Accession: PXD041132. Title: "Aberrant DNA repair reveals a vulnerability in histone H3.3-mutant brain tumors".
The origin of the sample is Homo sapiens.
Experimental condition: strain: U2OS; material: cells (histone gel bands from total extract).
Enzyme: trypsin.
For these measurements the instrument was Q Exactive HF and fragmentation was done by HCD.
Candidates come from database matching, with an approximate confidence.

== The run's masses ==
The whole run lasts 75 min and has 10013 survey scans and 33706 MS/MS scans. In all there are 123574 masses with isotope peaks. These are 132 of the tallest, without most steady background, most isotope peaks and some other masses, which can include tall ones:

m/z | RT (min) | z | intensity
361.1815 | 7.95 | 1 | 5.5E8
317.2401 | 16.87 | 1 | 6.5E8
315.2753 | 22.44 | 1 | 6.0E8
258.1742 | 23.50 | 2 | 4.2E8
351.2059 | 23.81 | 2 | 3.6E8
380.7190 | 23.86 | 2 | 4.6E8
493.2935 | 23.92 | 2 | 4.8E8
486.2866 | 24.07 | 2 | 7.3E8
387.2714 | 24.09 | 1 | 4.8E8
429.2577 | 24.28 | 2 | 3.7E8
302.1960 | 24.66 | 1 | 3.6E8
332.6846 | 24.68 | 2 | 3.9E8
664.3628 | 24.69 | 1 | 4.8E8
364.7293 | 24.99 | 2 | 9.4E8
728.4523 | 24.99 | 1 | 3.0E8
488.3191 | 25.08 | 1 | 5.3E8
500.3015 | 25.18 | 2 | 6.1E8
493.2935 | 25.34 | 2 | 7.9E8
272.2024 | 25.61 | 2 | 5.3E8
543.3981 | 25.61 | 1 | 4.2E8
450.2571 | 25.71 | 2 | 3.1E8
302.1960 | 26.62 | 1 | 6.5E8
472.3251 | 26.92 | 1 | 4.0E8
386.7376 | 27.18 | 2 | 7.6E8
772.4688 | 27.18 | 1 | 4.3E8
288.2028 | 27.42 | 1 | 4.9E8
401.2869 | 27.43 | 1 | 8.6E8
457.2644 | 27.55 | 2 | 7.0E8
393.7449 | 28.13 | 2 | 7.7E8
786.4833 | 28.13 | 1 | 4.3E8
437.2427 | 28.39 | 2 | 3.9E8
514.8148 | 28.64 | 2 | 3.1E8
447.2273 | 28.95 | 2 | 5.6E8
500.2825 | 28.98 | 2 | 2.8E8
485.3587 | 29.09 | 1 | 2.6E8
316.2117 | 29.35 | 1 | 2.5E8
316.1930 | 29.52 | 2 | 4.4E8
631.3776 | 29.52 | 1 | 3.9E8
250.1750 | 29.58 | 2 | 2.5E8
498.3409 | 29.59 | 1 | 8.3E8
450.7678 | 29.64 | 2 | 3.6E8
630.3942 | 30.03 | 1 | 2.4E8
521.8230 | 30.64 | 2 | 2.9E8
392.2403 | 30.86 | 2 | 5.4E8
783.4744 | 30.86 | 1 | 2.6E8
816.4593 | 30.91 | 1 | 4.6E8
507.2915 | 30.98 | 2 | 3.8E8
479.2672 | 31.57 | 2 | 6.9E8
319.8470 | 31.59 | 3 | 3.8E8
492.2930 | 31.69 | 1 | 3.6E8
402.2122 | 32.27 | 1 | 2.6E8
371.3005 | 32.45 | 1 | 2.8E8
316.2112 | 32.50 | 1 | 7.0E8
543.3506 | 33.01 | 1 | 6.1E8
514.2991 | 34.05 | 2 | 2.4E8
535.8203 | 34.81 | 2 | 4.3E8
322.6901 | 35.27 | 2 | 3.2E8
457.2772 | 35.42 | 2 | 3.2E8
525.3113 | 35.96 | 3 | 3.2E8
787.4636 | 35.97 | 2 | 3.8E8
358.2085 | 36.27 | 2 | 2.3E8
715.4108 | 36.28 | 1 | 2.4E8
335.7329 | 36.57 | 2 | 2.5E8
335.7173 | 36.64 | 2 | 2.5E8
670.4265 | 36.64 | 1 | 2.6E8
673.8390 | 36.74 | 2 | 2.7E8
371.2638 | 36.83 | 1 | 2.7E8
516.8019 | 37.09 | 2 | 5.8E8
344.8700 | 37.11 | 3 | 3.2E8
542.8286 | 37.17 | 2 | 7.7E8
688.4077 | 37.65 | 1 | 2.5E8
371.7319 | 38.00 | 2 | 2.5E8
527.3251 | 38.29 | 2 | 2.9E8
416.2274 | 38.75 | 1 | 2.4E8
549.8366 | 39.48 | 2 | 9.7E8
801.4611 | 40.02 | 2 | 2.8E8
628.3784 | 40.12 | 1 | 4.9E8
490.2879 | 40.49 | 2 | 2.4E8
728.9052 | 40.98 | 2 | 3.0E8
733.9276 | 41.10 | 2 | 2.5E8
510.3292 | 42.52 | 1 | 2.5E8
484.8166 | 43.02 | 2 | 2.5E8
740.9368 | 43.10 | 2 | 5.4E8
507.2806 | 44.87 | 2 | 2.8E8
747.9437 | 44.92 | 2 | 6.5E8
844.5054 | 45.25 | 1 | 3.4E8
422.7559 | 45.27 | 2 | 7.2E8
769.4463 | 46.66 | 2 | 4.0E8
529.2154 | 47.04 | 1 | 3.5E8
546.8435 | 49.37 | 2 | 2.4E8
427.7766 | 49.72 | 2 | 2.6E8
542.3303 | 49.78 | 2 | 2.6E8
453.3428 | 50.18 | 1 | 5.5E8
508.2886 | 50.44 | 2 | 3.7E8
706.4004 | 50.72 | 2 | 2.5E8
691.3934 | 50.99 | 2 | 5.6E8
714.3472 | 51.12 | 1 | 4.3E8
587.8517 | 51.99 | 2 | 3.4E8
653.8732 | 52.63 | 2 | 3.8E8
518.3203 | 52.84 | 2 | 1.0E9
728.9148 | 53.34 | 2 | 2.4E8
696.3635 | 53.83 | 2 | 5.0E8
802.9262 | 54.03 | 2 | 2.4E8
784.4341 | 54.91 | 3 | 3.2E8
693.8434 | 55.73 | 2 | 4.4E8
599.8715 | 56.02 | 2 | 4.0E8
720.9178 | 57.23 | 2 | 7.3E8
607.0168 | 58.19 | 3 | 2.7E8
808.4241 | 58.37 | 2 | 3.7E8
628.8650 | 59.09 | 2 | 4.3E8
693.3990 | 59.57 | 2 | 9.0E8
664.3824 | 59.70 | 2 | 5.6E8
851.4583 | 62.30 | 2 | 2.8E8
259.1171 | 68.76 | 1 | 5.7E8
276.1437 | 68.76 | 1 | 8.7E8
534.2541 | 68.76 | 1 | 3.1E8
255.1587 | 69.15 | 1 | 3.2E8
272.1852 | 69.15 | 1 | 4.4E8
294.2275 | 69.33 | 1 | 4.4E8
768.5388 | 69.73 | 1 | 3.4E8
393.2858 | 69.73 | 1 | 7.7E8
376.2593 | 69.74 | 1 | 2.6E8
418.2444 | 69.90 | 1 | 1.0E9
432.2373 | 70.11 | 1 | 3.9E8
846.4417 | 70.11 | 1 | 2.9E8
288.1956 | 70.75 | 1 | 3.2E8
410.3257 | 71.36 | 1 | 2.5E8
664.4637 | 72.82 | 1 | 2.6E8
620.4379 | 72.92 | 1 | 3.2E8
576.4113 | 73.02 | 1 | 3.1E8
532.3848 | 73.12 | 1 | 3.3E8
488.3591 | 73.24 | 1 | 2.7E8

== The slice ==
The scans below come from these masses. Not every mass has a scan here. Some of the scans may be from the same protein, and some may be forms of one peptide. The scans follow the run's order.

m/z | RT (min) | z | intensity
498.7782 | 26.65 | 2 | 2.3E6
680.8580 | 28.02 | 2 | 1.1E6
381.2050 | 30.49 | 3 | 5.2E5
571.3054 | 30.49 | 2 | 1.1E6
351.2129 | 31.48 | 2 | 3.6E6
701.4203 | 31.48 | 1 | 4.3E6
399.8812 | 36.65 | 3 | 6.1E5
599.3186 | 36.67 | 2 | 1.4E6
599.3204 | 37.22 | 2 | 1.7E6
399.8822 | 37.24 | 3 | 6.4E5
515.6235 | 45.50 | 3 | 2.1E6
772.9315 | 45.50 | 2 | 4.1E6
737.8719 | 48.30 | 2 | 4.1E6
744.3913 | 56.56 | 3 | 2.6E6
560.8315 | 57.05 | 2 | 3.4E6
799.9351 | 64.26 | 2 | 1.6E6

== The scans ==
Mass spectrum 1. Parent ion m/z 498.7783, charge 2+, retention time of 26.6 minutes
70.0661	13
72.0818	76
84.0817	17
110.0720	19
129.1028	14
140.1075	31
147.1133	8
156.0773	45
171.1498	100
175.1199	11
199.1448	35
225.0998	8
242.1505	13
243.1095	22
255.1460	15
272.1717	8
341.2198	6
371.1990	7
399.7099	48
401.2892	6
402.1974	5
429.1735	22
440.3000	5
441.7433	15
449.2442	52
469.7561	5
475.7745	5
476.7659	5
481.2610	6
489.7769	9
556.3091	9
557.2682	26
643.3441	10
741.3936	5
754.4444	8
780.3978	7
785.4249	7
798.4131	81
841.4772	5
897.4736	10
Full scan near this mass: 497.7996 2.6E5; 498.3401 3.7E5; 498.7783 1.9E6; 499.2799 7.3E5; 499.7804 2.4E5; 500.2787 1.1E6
Explained peaks: 72.0818: immonium V, 84.0817: immonium K-NH3, 110.0720: immonium H, 156.0773: y1, 171.1498: a2, 199.1448: b2, 225.0998: y2-H2O, 242.1505: internal-GK(+56.03), 243.1095: y2, 341.2198: internal-VGK(+56.03), 371.1990: y6^2, 399.7099: y7^2, 402.1974: internal-KGES, 429.1735: y4, 449.2442: y8^2, 489.7769: prec-H2O^2, 557.2682: y5, 741.3936: y6, 754.4444: b7, 780.3978: y7-H2O, 798.4131: y7, 841.4772: b8, 897.4736: y8
Putative peptide: VVGK(+56.03)KGESH, 90%

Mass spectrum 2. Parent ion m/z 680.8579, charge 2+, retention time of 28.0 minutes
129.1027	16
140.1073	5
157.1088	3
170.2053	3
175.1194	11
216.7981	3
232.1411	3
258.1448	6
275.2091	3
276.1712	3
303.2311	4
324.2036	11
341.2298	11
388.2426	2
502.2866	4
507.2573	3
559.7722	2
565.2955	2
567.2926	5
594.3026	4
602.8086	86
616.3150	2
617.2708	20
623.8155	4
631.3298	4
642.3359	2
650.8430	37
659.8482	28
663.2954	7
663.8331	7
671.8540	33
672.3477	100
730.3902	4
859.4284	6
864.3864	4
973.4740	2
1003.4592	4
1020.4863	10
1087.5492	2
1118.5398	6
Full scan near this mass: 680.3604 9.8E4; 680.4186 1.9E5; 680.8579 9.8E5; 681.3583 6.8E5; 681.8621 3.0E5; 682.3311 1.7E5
Explained peaks: 157.1088: y1-H2O, 175.1194: y1, 232.1411: y2, 324.2036: b2-NH3, 341.2298: b2, 388.2426: y3, 502.2866: y4, 565.2955: b8^2, 631.3298: y5, 671.8540: prec-H2O^2, 672.3477: prec-NH3^2, 730.3902: b5, 859.4284: b6, 973.4740: b7, 1003.4592: y8-NH3, 1020.4863: y8
Putative peptide: K(+56.03)RPYEENRGR, 70% / (+56.03)-KRPYEENRGR, 10%
The site of the modification is ambiguous.

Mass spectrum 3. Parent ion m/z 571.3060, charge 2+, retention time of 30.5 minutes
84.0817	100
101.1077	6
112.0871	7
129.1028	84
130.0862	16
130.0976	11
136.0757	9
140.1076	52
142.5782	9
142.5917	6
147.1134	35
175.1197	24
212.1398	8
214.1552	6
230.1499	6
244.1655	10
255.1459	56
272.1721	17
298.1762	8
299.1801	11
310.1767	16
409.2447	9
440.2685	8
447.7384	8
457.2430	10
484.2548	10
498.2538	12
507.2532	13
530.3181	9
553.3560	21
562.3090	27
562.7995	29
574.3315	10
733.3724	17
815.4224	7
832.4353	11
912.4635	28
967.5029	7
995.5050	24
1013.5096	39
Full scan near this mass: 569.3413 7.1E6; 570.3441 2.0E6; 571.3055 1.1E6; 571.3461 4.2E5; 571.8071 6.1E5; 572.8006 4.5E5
Explained peaks: 84.0817: immonium K-NH3, 101.1077: a1, 112.0871: immonium R-NH3, 129.1028: y1-H2O, 130.0862: y1-NH3, 136.0757: immonium Y, 147.1134: y1, 212.1398: b2-H2O, 230.1499: b2, 310.1767: y2, 409.2447: y3, 498.2538: b8^2, 507.2532: y8^2, 562.7995: prec-NH3^2, 733.3724: b6, 832.4353: b7, 912.4635: y7, 967.5029: a8, 995.5050: b8, 1013.5096: y8
Putative peptide: KTTMRDVYK, 99%

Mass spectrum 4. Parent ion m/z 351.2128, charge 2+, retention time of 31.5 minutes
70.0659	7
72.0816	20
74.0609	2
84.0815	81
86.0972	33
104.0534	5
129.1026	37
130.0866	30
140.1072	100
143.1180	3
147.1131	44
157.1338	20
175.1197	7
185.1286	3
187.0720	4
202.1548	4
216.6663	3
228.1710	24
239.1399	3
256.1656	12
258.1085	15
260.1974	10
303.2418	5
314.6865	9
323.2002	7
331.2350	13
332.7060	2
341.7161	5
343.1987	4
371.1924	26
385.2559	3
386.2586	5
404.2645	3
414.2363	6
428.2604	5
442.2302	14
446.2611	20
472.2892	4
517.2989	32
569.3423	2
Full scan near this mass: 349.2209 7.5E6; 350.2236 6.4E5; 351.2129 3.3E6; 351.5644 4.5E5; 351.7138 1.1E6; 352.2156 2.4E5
Explained peaks: 84.0815: immonium K-NH3, 86.0972: immonium L/I, 129.1026: y1-H2O, 130.0866: y1-NH3, 147.1131: y1, 157.1338: a2, 185.1286: b2, 187.0720: internal-AD, 228.1710: a3, 256.1656: b3, 258.1085: internal-ADA, 260.1974: y2, 331.2350: y3, 343.1987: a4, 371.1924: b4, 414.2363: a5, 442.2302: b5, 446.2611: y4, 517.2989: y5
Putative peptide: ALADALK, 95%

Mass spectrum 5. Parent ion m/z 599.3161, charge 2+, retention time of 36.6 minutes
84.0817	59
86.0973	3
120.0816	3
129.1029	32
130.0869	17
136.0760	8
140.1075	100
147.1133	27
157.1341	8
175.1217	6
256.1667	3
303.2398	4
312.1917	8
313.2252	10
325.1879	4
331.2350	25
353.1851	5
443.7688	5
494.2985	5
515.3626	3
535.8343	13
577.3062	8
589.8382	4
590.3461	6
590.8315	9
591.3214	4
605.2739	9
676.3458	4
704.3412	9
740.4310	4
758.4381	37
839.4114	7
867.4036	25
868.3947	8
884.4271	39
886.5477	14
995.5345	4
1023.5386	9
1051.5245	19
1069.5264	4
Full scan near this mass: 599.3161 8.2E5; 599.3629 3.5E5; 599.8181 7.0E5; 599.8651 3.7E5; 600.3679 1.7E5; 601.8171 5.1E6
Explained peaks: 84.0817: immonium K-NH3, 129.1029: y1-H2O, 130.0869: y1-NH3, 136.0760: immonium Y, 147.1133: y1, 313.2252: y2-H2O, 331.2350: y2, 494.2985: y3, 605.2739: b5, 676.3458: a6, 704.3412: b6, 839.4114: a7, 867.4036: b7, 995.5345: y7, 1023.5386: a8, 1051.5245: b8
Putative peptide: TTMRDVYK(+56.03)K, 90%

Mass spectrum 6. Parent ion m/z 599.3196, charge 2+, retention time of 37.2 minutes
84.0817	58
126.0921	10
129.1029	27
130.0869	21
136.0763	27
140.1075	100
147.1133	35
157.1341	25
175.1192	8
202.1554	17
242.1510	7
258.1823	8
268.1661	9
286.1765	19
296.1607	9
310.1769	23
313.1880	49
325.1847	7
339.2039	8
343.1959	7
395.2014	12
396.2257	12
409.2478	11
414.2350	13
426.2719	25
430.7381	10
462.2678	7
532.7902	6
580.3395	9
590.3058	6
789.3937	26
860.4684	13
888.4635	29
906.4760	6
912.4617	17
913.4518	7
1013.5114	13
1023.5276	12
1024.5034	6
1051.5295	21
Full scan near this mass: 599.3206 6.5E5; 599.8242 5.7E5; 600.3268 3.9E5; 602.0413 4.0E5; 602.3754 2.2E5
Relative to scan 3, this peptide measures about 56.03 Da heavier. Recurring here: that scan's y1, y2, y3, y7 and y8. Moved by the same mass: that scan's b2 to 286.1765, b6 to 789.3937, b7 to 888.4635, b8 to 1051.5295.
Explained peaks: 84.0817: immonium K-NH3, 129.1029: y1-H2O, 130.0869: y1-NH3, 136.0763: immonium Y, 147.1133: y1, 157.1341: a1, 258.1823: a2, 268.1661: b2-H2O, 286.1765: b2, 310.1769: y2, 395.2014: b6^2, 409.2478: y3, 789.3937: b6, 860.4684: a7, 888.4635: b7, 912.4617: y7, 1013.5114: y8, 1023.5276: a8, 1051.5295: b8
Putative peptide: K(+56.03)TTMRDVYK, 90%

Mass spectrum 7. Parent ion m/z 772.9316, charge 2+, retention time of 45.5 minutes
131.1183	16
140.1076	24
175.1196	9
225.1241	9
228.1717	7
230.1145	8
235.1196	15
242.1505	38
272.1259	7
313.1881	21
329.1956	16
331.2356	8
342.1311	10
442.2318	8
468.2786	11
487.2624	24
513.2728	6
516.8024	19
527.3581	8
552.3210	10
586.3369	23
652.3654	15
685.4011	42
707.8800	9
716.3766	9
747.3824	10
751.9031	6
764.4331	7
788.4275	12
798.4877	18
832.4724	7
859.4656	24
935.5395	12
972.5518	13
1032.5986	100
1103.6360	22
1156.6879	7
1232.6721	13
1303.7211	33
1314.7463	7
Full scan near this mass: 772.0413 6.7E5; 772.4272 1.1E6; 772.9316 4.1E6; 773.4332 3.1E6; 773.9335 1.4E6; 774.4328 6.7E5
Explained peaks: 175.1196: y1, 225.1241: b2-NH3, 235.1196: internal-PH, 242.1505: b2, 272.1259: internal-AEA, 313.1881: b3, 329.1956: y3, 442.2318: b4, 468.2786: y9^2, 487.2624: y5, 513.2728: b5, 516.8024: y10^2, 552.3210: y11^2, 586.3369: y6, 652.3654: y13^2, 685.4011: y7, 707.8800: y14-NH3^2, 747.3824: b7, 798.4877: y8, 935.5395: y9, 1032.5986: y10, 1103.6360: y11, 1232.6721: y12, 1303.7211: y13
Putative peptide: LQAEAPHIVVGTPGR, 99%

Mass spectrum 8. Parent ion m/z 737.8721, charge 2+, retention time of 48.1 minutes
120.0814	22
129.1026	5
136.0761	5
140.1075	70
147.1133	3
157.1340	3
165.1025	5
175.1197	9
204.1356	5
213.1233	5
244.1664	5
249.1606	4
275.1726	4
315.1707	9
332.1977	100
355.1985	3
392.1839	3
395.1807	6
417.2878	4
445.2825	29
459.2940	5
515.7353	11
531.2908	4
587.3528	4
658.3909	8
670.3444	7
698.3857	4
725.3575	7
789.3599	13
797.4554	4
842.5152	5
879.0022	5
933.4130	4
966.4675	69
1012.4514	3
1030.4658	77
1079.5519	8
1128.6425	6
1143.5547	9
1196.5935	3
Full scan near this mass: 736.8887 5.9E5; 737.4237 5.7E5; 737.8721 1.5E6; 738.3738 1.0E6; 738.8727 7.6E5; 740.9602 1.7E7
Explained peaks: 120.0814: immonium F, 175.1197: y1, 315.1707: b2-NH3, 332.1977: b2, 355.1985: internal-IPGS, 395.1807: y7^2, 417.2878: a3, 445.2825: b3, 515.7353: y10^2, 725.3575: y7-CH4SO, 789.3599: y7, 933.4130: y9, 966.4675: y10-CH4SO, 1012.4514: y10-H2O, 1030.4658: y10, 1079.5519: b10-NH3, 1143.5547: y11
Putative peptide: FK(+56.03)IPGSPPESM(+15.99)GR, 40%

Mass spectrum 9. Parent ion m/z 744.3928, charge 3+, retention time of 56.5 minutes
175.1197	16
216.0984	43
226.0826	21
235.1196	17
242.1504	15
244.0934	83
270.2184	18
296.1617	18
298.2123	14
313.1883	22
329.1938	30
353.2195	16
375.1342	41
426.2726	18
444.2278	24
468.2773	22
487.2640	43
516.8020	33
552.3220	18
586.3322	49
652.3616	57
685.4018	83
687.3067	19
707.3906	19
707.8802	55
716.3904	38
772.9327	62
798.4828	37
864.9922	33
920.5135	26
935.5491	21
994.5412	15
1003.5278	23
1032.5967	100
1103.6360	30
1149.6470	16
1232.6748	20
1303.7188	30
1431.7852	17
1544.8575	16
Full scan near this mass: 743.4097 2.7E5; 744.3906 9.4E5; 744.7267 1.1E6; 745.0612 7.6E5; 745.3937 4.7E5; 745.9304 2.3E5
Relative to scan 7, the neutral mass is about 686.31 Da heavier. Shared peaks include that scan's y9^2, y10, y10^2, y11, y11^2, y12, y13 and y13^2.
Explained peaks: 175.1197: y1, 216.0984: a2, 226.0826: b2-H2O, 235.1196: internal-PH, 242.1504: internal-LQ, 244.0934: b2, 270.2184: internal-K(+56.03)L-CO, 298.2123: internal-K(+56.03)L, 313.1883: internal-QK(+56.03), 329.1938: y3, 375.1342: b3, 426.2726: internal-QK(+56.03)L, 444.2278: internal-MQK(+56.03), 468.2773: y9^2, 487.2640: y5, 516.8020: y10^2, 552.3220: y11^2, 586.3322: y6, 652.3616: y13^2, 685.4018: y7, 707.3906: y14-H2O^2, 707.8802: y14-NH3^2, 716.3904: y14^2, 772.9327: y15^2, 798.4828: y8, 864.9922: y16^2, 920.5135: y17-NH3^2, 935.5491: y9, 994.5412: y18^2, 1032.5967: y10, 1103.6360: y11, 1232.6748: y12, 1303.7188: y13, 1431.7852: y14, 1544.8575: y15
Putative peptide: NEMQK(+56.03)LQAEAPHIVVGTPGR, 90%

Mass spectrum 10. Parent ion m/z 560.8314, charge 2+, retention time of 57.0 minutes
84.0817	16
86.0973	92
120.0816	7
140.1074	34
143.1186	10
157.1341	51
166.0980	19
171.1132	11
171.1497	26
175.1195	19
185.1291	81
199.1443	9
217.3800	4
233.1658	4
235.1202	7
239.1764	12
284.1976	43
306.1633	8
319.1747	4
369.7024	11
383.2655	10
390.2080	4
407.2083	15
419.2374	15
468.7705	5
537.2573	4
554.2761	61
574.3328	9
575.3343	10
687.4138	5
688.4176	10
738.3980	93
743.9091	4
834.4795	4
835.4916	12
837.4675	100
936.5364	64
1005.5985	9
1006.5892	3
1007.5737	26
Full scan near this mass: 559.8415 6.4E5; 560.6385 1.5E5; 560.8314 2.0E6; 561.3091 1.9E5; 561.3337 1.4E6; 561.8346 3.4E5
Explained peaks: 86.0973: immonium L/I, 120.0816: immonium F, 143.1186: internal-AV-CO, 157.1341: a2, 171.1132: internal-AV, 171.1497: internal-VV-CO, 175.1195: y1, 185.1291: b2, 199.1443: internal-VV, 284.1976: b3, 306.1633: y2, 369.7024: y5^2, 383.2655: b4, 407.2083: y3, 419.2374: y6^2, 468.7705: y7^2, 554.2761: y4, 738.3980: y5, 837.4675: y6, 936.5364: y7, 1007.5737: y8
Putative peptide: LAVVK(+56.03)FTMR, 90%

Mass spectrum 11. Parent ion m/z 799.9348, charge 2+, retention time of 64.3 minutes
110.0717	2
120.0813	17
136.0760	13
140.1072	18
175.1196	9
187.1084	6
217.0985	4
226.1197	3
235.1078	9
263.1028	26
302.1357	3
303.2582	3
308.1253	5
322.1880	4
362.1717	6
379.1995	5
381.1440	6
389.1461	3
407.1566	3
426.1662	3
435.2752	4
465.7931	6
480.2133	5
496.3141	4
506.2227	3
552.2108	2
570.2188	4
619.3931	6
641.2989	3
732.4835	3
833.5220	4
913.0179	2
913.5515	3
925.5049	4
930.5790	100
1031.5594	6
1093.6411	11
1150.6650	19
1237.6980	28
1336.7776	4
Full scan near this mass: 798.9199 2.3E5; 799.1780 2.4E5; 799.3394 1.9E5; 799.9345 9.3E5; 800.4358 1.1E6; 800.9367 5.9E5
Explained peaks: 120.0813: immonium F, 136.0760: immonium Y, 175.1196: y1, 187.1084: internal-VS, 235.1078: a2, 263.1028: b2, 302.1357: internal-DVS, 308.1253: internal-SGY, 322.1880: y2, 362.1717: b3, 435.2752: y3, 465.7931: y7^2, 496.3141: internal-PTLK(+56.03), 506.2227: b5, 619.3931: y4, 732.4835: y5, 833.5220: y6, 913.5515: y7-NH3, 930.5790: y7, 1093.6411: y8, 1150.6650: y9, 1237.6980: y10
Putative peptide: FDVSGYPTLK(+56.03)IFR, 90%

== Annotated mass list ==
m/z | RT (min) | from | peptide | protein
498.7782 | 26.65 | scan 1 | VVGK(+56.03)KGESH | TXNL1
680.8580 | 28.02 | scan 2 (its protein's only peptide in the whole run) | K(+56.03)RPYEENRGR (uncertain) | HNRNPUL1, if the peptide is right (rests on one peptide)
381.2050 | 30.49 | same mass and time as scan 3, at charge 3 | KTTMRDVYK | GDI2
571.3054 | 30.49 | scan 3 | KTTMRDVYK | GDI2
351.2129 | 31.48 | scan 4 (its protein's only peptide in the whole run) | ALADALK | NLRC3 (rests on one peptide)
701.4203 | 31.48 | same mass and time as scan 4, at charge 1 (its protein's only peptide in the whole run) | ALADALK | NLRC3 (rests on one peptide)
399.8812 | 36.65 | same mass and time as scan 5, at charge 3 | TTMRDVYK(+56.03)K | GDI2
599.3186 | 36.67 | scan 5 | TTMRDVYK(+56.03)K | GDI2
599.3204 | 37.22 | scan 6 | K(+56.03)TTMRDVYK | GDI2
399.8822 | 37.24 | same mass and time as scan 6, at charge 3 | K(+56.03)TTMRDVYK | GDI2
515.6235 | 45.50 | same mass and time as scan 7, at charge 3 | LQAEAPHIVVGTPGR | EIF4A2
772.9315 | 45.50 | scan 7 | LQAEAPHIVVGTPGR | EIF4A2
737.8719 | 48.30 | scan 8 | FK(+56.03)IPGSPPESM(+15.99)GR (only a guess) | GDI2, if the peptide is right
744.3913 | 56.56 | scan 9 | NEMQK(+56.03)LQAEAPHIVVGTPGR | EIF4A2
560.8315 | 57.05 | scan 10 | LAVVK(+56.03)FTMR | TXNL1
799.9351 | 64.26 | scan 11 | FDVSGYPTLK(+56.03)IFR | PDIA4

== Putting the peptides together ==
- Scans 1 and 10: 2 peptides of Thioredoxin-like protein 1 (TXNL1, O43396). These scans cover residues 24-32 and 281-289 of its 289 residues.
- Scans 3, 5 and 6: 2 peptides of Rab GDP dissociation inhibitor beta (GDI2, P50395). These scans cover residues 165-174 of its 445 residues. Scan 8 may belong here too.
- Scans 7 and 9: 2 peptides of Eukaryotic initiation factor 4A-II (EIF4A2, Q14240). These scans cover residues 143-162 of its 407 residues.